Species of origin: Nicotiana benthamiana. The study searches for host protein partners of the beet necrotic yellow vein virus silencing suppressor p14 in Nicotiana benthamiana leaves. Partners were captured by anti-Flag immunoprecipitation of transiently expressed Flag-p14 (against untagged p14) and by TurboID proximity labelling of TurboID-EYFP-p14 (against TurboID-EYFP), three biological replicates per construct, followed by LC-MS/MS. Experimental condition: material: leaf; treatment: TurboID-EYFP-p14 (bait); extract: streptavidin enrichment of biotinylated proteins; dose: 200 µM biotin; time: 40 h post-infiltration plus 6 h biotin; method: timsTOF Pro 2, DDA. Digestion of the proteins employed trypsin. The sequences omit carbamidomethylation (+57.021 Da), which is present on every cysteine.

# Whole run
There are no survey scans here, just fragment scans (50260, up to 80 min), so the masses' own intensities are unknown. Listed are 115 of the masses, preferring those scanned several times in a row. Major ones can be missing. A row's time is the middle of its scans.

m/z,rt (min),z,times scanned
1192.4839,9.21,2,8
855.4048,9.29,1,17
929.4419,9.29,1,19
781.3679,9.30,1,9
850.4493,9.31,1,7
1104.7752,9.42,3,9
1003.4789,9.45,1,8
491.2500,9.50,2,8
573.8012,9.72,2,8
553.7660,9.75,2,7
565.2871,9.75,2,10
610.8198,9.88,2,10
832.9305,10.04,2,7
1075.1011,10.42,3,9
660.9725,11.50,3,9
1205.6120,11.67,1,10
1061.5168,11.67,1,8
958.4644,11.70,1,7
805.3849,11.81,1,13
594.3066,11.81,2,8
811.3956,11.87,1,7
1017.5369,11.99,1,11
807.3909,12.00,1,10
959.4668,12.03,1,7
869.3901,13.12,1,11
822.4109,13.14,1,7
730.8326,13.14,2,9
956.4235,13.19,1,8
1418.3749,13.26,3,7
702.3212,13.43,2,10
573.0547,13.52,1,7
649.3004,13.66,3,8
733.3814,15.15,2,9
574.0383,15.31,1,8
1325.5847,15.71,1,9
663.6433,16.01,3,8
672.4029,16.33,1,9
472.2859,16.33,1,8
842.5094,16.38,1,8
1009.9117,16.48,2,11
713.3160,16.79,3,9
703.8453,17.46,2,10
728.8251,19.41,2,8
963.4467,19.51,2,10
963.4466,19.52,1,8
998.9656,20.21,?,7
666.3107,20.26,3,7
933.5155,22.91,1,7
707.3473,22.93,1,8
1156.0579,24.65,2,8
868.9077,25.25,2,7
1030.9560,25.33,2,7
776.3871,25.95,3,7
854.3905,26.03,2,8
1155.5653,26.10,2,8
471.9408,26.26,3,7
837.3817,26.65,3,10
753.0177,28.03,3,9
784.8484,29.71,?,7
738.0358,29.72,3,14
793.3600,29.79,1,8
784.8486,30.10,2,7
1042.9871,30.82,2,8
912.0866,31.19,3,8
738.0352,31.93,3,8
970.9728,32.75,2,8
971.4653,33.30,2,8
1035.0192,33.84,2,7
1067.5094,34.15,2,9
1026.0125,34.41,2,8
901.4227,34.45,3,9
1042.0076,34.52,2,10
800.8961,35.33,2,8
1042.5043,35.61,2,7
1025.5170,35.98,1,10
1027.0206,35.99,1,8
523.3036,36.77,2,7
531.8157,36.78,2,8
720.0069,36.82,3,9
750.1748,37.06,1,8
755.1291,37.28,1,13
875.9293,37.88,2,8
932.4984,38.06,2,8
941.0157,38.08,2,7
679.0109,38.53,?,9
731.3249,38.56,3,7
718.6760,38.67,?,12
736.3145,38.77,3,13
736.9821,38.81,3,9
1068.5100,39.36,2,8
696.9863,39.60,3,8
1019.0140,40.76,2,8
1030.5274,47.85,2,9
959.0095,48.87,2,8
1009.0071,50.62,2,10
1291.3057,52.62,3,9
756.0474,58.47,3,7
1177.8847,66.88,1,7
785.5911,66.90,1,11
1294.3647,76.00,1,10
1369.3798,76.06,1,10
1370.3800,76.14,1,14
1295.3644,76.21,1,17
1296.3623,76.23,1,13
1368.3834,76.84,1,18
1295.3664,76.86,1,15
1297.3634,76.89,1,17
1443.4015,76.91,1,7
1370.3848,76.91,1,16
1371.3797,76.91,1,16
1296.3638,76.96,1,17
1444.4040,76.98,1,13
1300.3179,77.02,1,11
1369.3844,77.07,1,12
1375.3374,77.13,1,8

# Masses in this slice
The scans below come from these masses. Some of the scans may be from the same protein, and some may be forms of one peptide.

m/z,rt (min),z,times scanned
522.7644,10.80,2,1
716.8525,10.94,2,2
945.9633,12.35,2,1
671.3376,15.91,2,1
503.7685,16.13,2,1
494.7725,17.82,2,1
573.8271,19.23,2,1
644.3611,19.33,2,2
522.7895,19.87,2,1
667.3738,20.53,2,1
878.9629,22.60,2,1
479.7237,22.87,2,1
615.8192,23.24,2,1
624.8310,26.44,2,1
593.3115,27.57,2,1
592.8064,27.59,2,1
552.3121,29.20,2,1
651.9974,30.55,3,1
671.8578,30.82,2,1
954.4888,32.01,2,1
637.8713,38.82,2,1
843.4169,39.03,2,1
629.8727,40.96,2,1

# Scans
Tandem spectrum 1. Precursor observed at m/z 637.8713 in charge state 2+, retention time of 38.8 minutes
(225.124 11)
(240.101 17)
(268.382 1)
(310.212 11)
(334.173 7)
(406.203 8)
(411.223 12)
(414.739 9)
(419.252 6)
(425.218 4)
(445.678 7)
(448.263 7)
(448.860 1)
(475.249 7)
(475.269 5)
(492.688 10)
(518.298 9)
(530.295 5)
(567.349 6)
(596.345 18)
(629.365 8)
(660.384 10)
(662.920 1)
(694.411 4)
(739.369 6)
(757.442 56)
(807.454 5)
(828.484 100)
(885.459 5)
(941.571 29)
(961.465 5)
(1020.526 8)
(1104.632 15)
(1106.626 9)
Proposed peptides:
#1 AVYIAP(ox)LEALAK (30%)
What each peak is: 757.442 is y7+; 828.484 is y8+; 414.739 is y8++; 941.571 is y9+; 1104.632 is y10+; 334.173 is b3+; 518.298 is b5+; 629.365 is prec-NH3++

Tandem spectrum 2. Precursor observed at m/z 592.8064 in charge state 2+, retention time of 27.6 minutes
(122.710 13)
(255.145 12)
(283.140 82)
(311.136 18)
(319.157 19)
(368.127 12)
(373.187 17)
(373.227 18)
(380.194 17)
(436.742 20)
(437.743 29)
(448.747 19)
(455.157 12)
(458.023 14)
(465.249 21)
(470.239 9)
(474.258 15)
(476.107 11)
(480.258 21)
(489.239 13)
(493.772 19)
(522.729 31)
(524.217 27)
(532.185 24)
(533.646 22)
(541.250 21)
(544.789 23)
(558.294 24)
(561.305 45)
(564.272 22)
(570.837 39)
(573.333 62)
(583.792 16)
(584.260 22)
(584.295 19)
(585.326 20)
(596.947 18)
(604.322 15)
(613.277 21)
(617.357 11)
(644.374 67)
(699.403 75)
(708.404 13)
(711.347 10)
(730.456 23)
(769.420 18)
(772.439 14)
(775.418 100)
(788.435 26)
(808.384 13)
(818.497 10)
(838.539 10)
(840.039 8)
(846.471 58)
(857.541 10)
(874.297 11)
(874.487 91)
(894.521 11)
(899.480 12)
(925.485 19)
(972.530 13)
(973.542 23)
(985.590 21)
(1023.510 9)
Proposed peptides:
#1 FYVMAVTPTR (98%)
What each peak is: 474.258 is y4+; 573.333 is y5+; 644.374 is y6+; 775.418 is y7+; 874.487 is y8+; 437.743 is y8++; 311.136 is b2+; 541.250 is b4+; 711.347 is b6+; 283.140 is a2+; 584.295 is prec-NH3++

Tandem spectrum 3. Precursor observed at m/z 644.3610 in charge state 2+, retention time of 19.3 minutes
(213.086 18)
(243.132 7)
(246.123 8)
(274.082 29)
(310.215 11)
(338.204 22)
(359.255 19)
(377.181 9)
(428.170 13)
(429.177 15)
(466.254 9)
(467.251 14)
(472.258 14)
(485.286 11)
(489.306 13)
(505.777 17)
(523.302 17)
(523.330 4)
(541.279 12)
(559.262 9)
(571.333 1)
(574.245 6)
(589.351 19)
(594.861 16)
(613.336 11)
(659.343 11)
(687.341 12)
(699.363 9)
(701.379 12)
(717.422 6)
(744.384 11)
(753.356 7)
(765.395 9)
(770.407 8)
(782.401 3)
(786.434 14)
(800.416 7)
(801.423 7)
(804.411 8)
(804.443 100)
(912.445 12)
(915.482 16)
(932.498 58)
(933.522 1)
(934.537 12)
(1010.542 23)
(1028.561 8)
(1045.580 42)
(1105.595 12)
Proposed peptides:
#1 EILQSQTELVK (99%)
What each peak is: 589.351 is y5+; 804.443 is y7+; 932.498 is y8+; 1045.580 is y9+; 523.302 is y9++; 243.132 is b2+; 699.363 is b6+; 800.416 is b7+; 571.333 is y5-H2O+; 786.434 is y7-H2O+; 915.482 is y8-NH3+; 1028.561 is y9-NH3+; 338.204 is b3-H2O+; 467.251 is b4-NH3+; 782.401 is b7-H2O+

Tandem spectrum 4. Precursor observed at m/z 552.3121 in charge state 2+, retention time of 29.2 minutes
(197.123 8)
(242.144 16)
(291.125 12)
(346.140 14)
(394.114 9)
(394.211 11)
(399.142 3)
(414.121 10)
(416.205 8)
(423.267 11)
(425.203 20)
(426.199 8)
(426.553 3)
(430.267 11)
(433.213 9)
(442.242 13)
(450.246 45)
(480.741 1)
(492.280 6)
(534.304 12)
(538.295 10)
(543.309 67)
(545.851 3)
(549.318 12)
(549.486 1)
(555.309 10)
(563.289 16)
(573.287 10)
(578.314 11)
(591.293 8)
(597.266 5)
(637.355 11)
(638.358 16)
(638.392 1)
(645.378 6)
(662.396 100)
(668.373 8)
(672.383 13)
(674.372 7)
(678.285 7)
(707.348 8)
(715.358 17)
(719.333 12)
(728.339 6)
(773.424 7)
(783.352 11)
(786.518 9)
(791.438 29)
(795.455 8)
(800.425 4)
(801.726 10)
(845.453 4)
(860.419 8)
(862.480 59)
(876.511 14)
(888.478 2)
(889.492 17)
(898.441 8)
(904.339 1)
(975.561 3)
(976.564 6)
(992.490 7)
Proposed peptides:
#1 QIAELVQFR (99%)
What each peak is: 450.246 is y3+; 549.318 is y4+; 662.396 is y5+; 791.438 is y6+; 862.480 is y7+; 975.561 is y8+; 555.309 is b5+; 433.213 is y3-NH3+; 645.378 is y5-NH3+; 773.424 is y6-H2O+; 845.453 is y7-NH3+; 425.203 is b4-NH3+; 538.295 is b5-NH3+; 637.355 is b6-NH3+; 543.309 is prec-H2O++

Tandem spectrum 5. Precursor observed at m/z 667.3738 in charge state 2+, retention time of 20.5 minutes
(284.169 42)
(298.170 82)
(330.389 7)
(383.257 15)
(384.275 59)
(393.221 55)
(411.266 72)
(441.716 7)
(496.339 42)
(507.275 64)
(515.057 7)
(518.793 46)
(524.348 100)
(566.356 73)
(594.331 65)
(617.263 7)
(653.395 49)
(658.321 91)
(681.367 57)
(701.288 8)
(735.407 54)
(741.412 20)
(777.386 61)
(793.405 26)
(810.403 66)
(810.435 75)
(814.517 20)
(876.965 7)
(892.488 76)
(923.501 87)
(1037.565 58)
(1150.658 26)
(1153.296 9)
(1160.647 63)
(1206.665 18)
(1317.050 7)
Proposed peptides:
#1 SPLLLESNPVHK (99%)
What each peak is: 284.169 is y2+; 594.331 is y5+; 681.367 is y6+; 810.403 is y7+; 923.501 is y8+; 518.793 is y9++; 411.266 is b4+; 524.348 is b5+; 653.395 is b6+; 566.356 is PLLLE internal

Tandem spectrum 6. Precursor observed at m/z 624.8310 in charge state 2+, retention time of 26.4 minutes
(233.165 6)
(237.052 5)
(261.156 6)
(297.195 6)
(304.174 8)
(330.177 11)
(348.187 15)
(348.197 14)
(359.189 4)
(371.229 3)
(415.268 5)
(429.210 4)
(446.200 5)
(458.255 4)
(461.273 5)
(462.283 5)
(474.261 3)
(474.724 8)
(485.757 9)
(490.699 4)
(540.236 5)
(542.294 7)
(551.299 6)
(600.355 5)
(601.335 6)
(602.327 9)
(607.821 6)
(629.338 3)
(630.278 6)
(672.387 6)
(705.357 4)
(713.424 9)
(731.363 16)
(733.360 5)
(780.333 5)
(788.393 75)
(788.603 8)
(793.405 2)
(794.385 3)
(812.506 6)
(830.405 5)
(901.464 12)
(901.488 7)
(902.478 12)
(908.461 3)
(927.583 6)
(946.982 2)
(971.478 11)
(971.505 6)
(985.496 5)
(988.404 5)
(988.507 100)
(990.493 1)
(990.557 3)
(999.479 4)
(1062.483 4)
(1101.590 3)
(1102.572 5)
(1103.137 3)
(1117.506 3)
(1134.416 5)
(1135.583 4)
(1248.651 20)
Proposed peptides:
#1 FISIGEQDALR (99%)
What each peak is: 474.261 is y4+; 602.327 is y5+; 731.363 is y6+; 788.393 is y7+; 901.464 is y8+; 988.507 is y9+; 1101.590 is y10+; 551.299 is y10++; 261.156 is b2+; 348.187 is b3+; 461.273 is b4+; 971.478 is y9-NH3+; 485.757 is y9-H2O++; 542.294 is y10-H2O++; 330.177 is b3-H2O+; 629.338 is b6-H2O+; 233.165 is a2+; 1248.651 is prec+; 371.229 is ISIG internal

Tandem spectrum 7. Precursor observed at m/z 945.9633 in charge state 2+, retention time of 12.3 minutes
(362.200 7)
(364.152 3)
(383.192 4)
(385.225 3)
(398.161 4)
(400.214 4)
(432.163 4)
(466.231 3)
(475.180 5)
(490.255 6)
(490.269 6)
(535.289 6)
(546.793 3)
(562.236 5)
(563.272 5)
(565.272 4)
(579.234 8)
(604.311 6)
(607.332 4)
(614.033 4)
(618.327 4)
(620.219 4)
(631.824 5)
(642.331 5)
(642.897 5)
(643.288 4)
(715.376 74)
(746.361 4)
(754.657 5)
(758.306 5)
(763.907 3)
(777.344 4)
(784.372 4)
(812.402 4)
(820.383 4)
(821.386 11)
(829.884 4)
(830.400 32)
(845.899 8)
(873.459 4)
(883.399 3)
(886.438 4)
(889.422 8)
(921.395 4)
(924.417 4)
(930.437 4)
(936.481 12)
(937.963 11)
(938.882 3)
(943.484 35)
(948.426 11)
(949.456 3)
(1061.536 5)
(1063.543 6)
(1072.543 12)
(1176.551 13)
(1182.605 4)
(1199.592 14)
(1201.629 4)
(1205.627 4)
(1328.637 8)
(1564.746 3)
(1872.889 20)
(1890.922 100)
Proposed peptides:
#1 ISQAYEQQIDPQQSQK (99%)
What each peak is: 362.200 is y3+; 490.255 is y4+; 618.327 is y5+; 715.376 is y6+; 830.400 is y7+; 943.484 is y8+; 1199.592 is y10+; 1328.637 is y11+; 746.361 is y12++; 845.899 is y14++; 889.422 is y15++; 400.214 is b4+; 563.272 is b5+; 820.383 is b7+; 948.426 is b8+; 1061.536 is b9+; 1176.551 is b10+; 812.402 is y7-H2O+; 383.192 is b4-NH3+; 930.437 is b8-H2O+; 535.289 is a5+; 1890.922 is prec+; 364.152 is AYE internal

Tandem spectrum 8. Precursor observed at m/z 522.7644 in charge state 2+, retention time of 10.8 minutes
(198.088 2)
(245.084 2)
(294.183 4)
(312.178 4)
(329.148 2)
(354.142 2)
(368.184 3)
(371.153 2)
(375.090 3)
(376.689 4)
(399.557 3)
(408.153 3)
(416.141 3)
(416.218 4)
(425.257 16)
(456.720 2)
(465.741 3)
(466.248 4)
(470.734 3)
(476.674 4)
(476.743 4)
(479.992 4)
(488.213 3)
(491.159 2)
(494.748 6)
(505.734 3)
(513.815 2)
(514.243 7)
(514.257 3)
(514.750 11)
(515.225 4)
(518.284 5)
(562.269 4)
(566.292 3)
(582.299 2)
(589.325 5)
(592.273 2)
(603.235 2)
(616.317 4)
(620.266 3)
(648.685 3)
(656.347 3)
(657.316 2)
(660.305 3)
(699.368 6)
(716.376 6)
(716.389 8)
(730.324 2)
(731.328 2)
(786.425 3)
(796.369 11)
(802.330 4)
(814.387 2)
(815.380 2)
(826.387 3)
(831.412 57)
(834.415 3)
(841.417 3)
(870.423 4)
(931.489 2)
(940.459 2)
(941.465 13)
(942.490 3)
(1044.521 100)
Proposed peptides:
#1 NVDQYIHR (99%)
What each peak is: 312.178 is y2+; 425.257 is y3+; 716.389 is y5+; 831.412 is y6+; 465.741 is y7++; 329.148 is b3+; 620.266 is b5+; 870.423 is b7+; 699.368 is y5-NH3+; 814.387 is y6-NH3+; 603.235 is b5-NH3+; 592.273 is a5+; 514.257 is prec-NH3++; 1044.521 is prec+

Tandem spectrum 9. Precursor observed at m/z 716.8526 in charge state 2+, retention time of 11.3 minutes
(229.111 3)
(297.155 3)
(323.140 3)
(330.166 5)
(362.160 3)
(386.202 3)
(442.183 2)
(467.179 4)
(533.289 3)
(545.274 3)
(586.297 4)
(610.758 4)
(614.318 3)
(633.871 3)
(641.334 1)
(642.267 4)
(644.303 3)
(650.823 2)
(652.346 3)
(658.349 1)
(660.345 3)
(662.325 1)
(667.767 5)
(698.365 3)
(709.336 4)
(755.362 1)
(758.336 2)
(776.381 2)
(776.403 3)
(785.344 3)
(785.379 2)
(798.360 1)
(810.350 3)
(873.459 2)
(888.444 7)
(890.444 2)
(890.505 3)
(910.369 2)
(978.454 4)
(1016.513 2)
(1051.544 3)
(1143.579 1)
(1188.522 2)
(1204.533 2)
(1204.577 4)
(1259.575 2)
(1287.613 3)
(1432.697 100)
Proposed peptides:
#1 DLTSQLNEKNDR (85%)
What each peak is: 888.444 is y7+; 1016.513 is y8+; 1204.577 is y10+; 330.166 is b3+; 658.349 is b6+; 1143.579 is b10+; 644.303 is y5-NH3+; 758.336 is y6-NH3+; 650.823 is y11-NH3++; 755.362 is b7-NH3+; 1432.697 is prec+

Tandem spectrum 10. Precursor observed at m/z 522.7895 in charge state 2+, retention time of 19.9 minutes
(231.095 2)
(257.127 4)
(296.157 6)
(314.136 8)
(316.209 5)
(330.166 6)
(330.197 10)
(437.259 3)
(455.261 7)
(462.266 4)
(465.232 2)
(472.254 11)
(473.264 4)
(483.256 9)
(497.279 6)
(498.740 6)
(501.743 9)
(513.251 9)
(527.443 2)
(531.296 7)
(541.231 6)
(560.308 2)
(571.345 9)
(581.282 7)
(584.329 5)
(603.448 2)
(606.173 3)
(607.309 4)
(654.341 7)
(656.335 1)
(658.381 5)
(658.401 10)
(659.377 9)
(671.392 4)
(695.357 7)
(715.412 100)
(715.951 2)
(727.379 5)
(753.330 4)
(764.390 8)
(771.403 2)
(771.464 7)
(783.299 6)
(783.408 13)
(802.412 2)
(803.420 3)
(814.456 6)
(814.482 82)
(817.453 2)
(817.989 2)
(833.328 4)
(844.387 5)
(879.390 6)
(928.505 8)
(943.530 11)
Proposed peptides:
#1 TEVGPVFAPK (99%)
What each peak is: 462.266 is y4+; 658.401 is y6+; 715.412 is y7+; 814.482 is y8+; 943.530 is y9+; 231.095 is b2+; 330.166 is b3+; 783.408 is b8-H2O+

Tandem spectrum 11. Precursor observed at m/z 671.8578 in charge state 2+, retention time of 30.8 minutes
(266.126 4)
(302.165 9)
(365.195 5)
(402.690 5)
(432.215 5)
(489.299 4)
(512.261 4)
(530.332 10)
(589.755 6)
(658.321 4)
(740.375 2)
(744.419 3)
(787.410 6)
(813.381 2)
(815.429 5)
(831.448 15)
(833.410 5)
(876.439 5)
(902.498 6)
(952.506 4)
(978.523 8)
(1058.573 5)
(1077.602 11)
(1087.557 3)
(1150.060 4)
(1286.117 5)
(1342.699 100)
Proposed peptides:
#1 HQVFSVDLLER (99%)
What each peak is: 530.332 is y4+; 744.419 is y6+; 831.448 is y7+; 978.523 is y8+; 1077.602 is y9+; 266.126 is b2+; 365.195 is b3+; 512.261 is b4+; 813.381 is b7+

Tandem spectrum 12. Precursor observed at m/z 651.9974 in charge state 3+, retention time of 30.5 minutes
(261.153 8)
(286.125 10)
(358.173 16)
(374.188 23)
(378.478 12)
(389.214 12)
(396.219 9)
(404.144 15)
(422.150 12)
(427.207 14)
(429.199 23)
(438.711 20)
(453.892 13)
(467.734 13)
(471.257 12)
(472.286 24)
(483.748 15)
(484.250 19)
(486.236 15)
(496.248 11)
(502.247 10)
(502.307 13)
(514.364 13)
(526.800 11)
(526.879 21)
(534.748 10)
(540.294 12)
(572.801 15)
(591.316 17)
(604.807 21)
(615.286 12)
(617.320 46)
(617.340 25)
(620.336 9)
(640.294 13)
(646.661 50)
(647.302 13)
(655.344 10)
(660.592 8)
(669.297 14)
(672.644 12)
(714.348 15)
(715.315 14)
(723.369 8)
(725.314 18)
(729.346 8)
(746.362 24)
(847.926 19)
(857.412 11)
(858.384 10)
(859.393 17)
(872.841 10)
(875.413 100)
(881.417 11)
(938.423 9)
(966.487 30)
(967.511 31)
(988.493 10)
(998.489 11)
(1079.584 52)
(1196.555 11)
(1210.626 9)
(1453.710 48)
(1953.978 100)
Proposed peptides:
#1 IKGVEYEFIEEDLQNK (99%)
What each peak is: 261.153 is y2+; 389.214 is y3+; 502.307 is y4+; 617.320 is y5+; 746.362 is y6+; 875.413 is y7+; 988.493 is y8+; 714.348 is y11++; 966.487 is b8+; 483.748 is b8++; 1079.584 is b9+; 540.294 is b9++; 604.807 is b10++; 729.346 is y6-NH3+; 857.412 is y7-H2O+; 858.384 is y7-NH3+; 429.199 is y7-H2O++; 486.236 is y8-NH3++; 1953.978 is prec+

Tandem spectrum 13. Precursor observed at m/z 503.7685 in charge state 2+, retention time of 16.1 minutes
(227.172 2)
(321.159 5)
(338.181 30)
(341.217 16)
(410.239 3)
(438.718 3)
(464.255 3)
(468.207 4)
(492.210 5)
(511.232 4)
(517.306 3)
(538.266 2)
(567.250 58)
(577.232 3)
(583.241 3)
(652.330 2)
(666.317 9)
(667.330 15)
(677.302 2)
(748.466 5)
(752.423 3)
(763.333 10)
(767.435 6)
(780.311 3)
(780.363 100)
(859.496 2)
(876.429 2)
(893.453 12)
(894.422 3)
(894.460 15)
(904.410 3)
Proposed peptides:
#1 ILNVGGDYR (99%)
What each peak is: 338.181 is y2+; 567.250 is y5+; 666.317 is y6+; 780.363 is y7+; 893.453 is y8+; 227.172 is b2+; 341.217 is b3+; 763.333 is y7-NH3+; 438.718 is y8-NH3++; 652.330 is b7-NH3+

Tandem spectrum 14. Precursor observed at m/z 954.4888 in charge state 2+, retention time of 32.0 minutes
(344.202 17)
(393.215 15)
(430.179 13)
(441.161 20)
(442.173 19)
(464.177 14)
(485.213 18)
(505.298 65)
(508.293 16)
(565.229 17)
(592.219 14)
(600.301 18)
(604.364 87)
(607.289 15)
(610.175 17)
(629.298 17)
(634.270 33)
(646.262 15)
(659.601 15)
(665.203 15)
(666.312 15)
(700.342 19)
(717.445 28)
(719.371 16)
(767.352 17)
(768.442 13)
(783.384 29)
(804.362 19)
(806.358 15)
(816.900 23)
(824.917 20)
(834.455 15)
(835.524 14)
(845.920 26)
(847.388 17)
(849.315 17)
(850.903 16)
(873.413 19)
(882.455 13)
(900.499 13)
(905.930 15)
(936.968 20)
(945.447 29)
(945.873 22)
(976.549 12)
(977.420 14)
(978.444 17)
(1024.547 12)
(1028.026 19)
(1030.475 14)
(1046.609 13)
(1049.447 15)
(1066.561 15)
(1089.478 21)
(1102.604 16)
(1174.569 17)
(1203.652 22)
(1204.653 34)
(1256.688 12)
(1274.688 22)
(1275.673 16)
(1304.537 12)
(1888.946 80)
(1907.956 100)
Proposed peptides:
#1 GAITCMATGNDVIVLGTSK (90%)
What each peak is: 505.298 is y5+; 604.364 is y6+; 717.445 is y7+; 1102.604 is y11+; 1203.652 is y12+; 1274.688 is y13+; 783.384 is y15++; 634.270 is b6+; 806.358 is b8+; 977.420 is b10+; 1256.688 is y13-H2O+; 824.917 is y16-H2O++; 485.213 is b5-H2O+; 1907.956 is prec+

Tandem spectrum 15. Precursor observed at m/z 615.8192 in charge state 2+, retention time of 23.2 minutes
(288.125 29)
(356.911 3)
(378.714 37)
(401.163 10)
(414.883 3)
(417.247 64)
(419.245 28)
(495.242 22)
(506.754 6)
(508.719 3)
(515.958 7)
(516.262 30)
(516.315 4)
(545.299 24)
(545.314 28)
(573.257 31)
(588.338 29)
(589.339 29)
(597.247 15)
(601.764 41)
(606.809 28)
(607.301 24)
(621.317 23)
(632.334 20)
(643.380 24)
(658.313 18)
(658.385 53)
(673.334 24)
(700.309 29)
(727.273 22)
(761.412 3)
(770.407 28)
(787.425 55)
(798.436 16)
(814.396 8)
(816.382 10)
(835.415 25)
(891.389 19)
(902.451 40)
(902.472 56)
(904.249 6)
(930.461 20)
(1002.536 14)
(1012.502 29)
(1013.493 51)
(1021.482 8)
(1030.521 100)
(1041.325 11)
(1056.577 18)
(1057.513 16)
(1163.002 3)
Proposed peptides:
#1 SLQDELQLER (99%)
What each peak is: 417.247 is y3+; 545.299 is y4+; 658.385 is y5+; 787.425 is y6+; 902.451 is y7+; 1030.521 is y8+; 573.257 is b5+; 814.396 is b7+; 770.407 is y6-NH3+; 1012.502 is y8-H2O+; 1013.493 is y8-NH3+; 506.754 is y8-H2O++; 606.809 is prec-H2O++; 607.301 is prec-NH3++

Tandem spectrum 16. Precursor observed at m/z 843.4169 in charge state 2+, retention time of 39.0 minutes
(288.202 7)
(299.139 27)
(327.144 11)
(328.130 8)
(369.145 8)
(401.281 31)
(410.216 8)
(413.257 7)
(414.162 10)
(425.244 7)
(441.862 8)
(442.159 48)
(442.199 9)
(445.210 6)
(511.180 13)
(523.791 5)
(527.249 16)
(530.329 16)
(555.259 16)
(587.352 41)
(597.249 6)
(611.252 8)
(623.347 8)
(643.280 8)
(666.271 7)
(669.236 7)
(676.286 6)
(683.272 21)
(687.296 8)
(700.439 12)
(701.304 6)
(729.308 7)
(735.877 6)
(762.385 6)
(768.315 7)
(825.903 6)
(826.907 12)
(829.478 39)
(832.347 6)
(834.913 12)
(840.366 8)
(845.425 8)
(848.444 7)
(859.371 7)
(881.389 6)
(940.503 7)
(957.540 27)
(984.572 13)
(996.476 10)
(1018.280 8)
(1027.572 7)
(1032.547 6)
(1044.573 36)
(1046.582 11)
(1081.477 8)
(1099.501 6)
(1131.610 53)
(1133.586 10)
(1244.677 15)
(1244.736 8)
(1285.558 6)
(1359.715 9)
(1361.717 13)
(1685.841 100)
Proposed peptides:
#1 YYDLSSQELGELIR (99%)
What each peak is: 288.202 is y2+; 401.281 is y3+; 530.329 is y4+; 587.352 is y5+; 700.439 is y6+; 829.478 is y7+; 957.540 is y8+; 1044.573 is y9+; 1131.610 is y10+; 1244.677 is y11+; 1359.715 is y12+; 442.159 is b3+; 729.308 is b6+; 1099.501 is b9+; 1285.558 is b11+; 940.503 is y8-NH3+; 1081.477 is b9-H2O+; 299.139 is a2+; 414.162 is a3+; 834.913 is prec-NH3++; 1685.841 is prec+

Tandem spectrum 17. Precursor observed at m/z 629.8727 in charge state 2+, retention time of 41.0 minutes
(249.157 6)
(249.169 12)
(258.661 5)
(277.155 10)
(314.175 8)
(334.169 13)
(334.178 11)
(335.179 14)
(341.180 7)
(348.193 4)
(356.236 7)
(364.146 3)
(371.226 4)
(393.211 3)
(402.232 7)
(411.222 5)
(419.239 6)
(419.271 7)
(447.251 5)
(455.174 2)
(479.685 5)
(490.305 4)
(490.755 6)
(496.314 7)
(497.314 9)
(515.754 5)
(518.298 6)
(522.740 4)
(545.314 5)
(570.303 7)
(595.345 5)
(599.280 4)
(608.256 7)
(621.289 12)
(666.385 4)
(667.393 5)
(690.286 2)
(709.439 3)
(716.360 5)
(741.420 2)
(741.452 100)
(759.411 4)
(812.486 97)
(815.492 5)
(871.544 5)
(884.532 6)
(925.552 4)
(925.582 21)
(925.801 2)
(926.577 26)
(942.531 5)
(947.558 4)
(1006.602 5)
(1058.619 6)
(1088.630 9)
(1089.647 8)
Proposed peptides:
#1 AVYIAPLEALAK (90%)
What each peak is: 741.452 is y7+; 371.226 is y7++; 812.486 is y8+; 925.582 is y9+; 1088.630 is y10+; 334.178 is b3+; 518.298 is b5+; 490.305 is a5+; 277.155 is YI internal; 348.193 is YIA internal; 411.222 is APLE internal; 595.345 is PLEALA internal

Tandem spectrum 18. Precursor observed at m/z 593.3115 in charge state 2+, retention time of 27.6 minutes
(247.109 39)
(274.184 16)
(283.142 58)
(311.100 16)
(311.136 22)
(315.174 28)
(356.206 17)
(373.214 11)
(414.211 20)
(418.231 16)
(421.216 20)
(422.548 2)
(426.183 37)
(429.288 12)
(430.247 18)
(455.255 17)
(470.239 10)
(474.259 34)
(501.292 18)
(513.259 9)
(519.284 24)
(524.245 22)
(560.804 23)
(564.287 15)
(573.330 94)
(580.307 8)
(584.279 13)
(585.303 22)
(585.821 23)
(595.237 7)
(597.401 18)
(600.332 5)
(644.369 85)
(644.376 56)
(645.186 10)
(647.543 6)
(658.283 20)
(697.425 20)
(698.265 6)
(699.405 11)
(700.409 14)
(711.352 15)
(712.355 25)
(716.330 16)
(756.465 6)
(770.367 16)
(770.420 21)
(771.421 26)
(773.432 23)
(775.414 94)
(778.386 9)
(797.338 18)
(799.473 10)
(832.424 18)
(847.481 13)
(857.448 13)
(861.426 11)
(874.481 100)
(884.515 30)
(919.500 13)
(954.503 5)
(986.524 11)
Proposed peptides:
#1 FYVMAVTPTR picked at isotope +1 (99%)
What each peak is: 373.214 is y3+; 474.259 is y4+; 573.330 is y5+; 644.376 is y6+; 775.414 is y7+; 874.481 is y8+; 519.284 is y9++; 311.136 is b2+; 711.352 is b6+; 857.448 is y8-NH3+; 283.142 is a2+; 712.355 is b6+ isotope

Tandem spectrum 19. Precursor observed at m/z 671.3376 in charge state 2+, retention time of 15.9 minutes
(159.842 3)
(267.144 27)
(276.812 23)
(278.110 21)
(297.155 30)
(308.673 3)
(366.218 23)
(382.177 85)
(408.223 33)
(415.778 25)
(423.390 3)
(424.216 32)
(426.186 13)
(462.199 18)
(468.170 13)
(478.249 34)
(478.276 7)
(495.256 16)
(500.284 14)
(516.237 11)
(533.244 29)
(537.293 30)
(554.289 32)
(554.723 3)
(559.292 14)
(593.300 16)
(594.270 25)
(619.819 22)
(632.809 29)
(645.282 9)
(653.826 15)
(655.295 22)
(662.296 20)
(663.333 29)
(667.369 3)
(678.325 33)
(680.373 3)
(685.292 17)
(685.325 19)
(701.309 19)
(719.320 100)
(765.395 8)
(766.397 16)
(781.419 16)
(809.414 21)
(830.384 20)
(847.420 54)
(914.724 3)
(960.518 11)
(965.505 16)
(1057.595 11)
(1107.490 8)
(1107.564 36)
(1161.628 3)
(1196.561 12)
Proposed peptides:
#1 SFFLKGEEQEK (99%)
What each peak is: 662.296 is y5+; 719.320 is y6+; 847.420 is y7+; 424.216 is y7++; 960.518 is y8+; 1107.564 is y9+; 554.289 is y9++; 382.177 is b3+; 495.256 is b4+; 680.373 is b6+; 809.414 is b7+; 516.237 is y4-NH3+; 645.282 is y5-NH3+; 701.309 is y6-H2O+; 830.384 is y7-NH3+; 781.419 is a7+

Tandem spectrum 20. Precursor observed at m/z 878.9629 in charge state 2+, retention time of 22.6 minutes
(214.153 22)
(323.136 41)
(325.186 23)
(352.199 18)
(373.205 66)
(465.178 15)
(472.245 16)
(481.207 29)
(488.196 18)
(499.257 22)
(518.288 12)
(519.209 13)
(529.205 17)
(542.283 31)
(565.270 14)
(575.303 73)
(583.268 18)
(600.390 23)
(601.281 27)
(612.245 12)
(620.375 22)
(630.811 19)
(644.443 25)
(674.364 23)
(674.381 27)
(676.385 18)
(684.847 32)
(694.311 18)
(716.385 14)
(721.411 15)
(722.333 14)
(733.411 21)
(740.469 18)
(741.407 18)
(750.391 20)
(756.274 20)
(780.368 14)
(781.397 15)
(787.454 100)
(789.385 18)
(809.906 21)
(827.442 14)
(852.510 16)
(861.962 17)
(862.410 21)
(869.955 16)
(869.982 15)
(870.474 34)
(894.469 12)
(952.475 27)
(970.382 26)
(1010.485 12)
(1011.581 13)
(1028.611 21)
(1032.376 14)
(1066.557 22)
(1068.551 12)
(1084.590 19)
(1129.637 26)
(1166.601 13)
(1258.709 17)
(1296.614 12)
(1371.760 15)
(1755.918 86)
Proposed peptides:
#1 QQIEETQIIVTTPEK (99%)
What each peak is: 373.205 is y3+; 575.303 is y5+; 674.364 is y6+; 787.454 is y7+; 1028.611 is y9+; 1129.637 is y10+; 1258.709 is y11+; 499.257 is b4+; 1011.581 is y9-NH3+; 352.199 is b3-H2O+; 952.475 is b8-H2O+; 1066.557 is b9-NH3+; 869.955 is prec-H2O++; 870.474 is prec-NH3++; 488.196 is EETQ internal

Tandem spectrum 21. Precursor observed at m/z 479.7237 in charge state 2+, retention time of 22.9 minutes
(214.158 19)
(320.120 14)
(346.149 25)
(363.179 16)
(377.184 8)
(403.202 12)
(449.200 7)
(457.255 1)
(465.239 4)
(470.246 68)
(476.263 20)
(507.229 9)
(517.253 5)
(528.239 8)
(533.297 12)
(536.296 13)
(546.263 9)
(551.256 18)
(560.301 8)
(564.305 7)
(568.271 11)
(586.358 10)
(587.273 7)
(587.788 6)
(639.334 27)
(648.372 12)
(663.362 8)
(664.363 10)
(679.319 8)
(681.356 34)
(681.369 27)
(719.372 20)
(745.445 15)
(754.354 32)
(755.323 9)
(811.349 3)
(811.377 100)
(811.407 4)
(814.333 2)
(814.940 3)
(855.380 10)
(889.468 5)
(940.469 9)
Proposed peptides:
#1 FGDYLGMR (99%)
What each peak is: 363.179 is y3+; 476.263 is y4+; 639.334 is y5+; 754.354 is y6+; 811.377 is y7+; 320.120 is b3+; 346.149 is y3-NH3+; 449.200 is GDYL internal

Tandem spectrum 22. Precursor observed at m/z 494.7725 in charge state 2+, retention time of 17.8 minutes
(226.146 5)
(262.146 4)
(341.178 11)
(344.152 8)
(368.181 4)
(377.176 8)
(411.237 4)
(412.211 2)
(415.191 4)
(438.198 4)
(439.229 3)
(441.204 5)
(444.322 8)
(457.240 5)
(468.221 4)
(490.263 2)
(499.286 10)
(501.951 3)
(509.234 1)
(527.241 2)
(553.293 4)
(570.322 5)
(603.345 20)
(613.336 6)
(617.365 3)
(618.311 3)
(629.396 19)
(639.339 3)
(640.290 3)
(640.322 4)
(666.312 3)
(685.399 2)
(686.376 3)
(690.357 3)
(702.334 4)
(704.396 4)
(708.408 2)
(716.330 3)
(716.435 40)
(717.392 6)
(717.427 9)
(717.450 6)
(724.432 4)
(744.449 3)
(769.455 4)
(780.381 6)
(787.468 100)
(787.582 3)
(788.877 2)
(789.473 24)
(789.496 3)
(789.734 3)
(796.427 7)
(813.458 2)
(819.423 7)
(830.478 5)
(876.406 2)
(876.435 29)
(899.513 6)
Proposed peptides:
#1 ASNILLDSR (99%)
What each peak is: 262.146 is y2+; 377.176 is y3+; 490.263 is y4+; 603.345 is y5+; 716.435 is y6+; 830.478 is y7+; 499.286 is b5+; 813.458 is y7-NH3+; 796.427 is b8-H2O+
Looks chimeric with: IGDSTLDLR, 2+, precursor 495.27. Ions: 617.365 is y5+; 702.334 is b7+; 704.396 is y6+; 819.423 is y7+; 876.435 is y8+

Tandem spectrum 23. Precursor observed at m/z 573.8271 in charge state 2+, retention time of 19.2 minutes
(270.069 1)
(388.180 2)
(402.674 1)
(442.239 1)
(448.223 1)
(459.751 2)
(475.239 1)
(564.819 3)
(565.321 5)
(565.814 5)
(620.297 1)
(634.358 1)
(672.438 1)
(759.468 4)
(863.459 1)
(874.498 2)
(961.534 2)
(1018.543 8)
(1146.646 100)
Proposed peptides:
#1 KGSDSVTALLR (99%)
What each peak is: 672.438 is y6+; 759.468 is y7+; 874.498 is y8+; 961.534 is y9+; 1018.543 is y10+; 388.180 is b4+; 564.819 is prec-H2O++; 565.321 is prec-NH3++; 1146.646 is prec+

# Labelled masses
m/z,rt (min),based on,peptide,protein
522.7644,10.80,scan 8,NVDQYIHR,Uncharacterized protein LOC104248022 isoform X1 (A0A1U7YH94)
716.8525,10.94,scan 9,DLTSQLNEKNDR,Leucine-rich repeat-containing protein DDB_G0290503 isoform X1 (A0A1U7XAJ1)
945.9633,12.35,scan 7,ISQAYEQQIDPQQSQK,RNA helicase (A0A1U7XK12)
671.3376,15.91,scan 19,SFFLKGEEQEK,Probable glutathione S-transferase (A0A1U7VUK4)
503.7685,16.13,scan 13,ILNVGGDYR,Vacuolar protein sorting-associated protein 18 homolog (A0A1U7XQB1)
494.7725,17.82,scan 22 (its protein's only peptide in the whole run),ASNILLDSR,Cysteine-rich receptor-like protein kinase 2 (A0A1U7V2N4) (rests on one peptide)
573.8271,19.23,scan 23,KGSDSVTALLR,Uncharacterized protein LOC104248022 isoform X1 (A0A1U7YH94)
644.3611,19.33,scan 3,EILQSQTELVK,RNA helicase (A0A1U7XK12)
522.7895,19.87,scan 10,TEVGPVFAPK,RNA helicase (A0A1U7XK12)
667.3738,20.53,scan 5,SPLLLESNPVHK,a variant or close relative of Probable glutathione S-transferase (A0A1U7VUK4)
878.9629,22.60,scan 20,QQIEETQIIVTTPEK,RNA helicase (A0A1U7XK12)
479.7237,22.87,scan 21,FGDYLGMR,RNA helicase (A0A1U7XK12)
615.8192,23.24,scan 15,SLQDELQLER,Leucine-rich repeat-containing protein DDB_G0290503 isoform X1 (A0A1U7XAJ1)
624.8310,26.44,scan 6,FISIGEQDALR,Vacuolar protein sorting-associated protein 18 homolog (A0A1U7XQB1)
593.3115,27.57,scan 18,FYVMAVTPTR picked at isotope +1,Vacuolar protein sorting-associated protein 18 homolog (A0A1U7XQB1)
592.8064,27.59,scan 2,FYVMAVTPTR,Vacuolar protein sorting-associated protein 18 homolog (A0A1U7XQB1)
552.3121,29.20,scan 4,QIAELVQFR,Leucine-rich repeat-containing protein DDB_G0290503 isoform X1 (A0A1U7XAJ1)
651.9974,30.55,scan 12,IKGVEYEFIEEDLQNK,Probable glutathione S-transferase (A0A1U7VUK4)
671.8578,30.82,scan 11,HQVFSVDLLER,Vacuolar protein sorting-associated protein 18 homolog (A0A1U7XQB1)
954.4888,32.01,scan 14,GAITCMATGNDVIVLGTSK,Vacuolar protein sorting-associated protein 18 homolog (A0A1U7XQB1)
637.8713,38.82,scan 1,AVYIAP(ox)LEALAK (only a guess),"RNA helicase (A0A1U7XK12), if the peptide is right"
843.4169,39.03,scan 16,YYDLSSQELGELIR,RNA helicase (A0A1U7XK12)
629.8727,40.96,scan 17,AVYIAPLEALAK,RNA helicase (A0A1U7XK12)

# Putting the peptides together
- Scans 2, 6, 11, 13, 14 and 18: 5 peptides of Vacuolar protein sorting-associated protein 18 homolog (LOC104238972, A0A1U7XQB1, Nicotiana sylvestris). These scans cover residues 5-15, 22-40, 184-193, 430-440 and 843-851 of its 987 residues.
- Scans 3, 7, 10, 16, 17, 20 and 21: 7 peptides of RNA helicase (LOC104235264, A0A1U7XK12, Nicotiana sylvestris). These scans cover residues 291-306, 611-625, 793-803, 1186-1199, 1410-1421, 1431-1438 and 2088-2097 of its 2181 residues. Scan 1 may belong here too.
- Scans 4, 9 and 15: 3 peptides of Leucine-rich repeat-containing protein DDB_G0290503 isoform X1 (LOC104236779, A0A1U7XAJ1, Nicotiana sylvestris). These scans cover residues 1120-1129, 1159-1167 and 1348-1359 of its 2217 residues.
- Scans 5, 12 and 19: 3 peptides of Probable glutathione S-transferase (LOC104220794, A0A1U7VUK4, Nicotiana sylvestris) or of its close relatives.
- Scans 8 and 23: 2 peptides of Uncharacterized protein LOC104248022 isoform X1 (LOC104248022, A0A1U7YH94, Nicotiana sylvestris). These scans cover residues 88-98 and 124-131 of its 343 residues.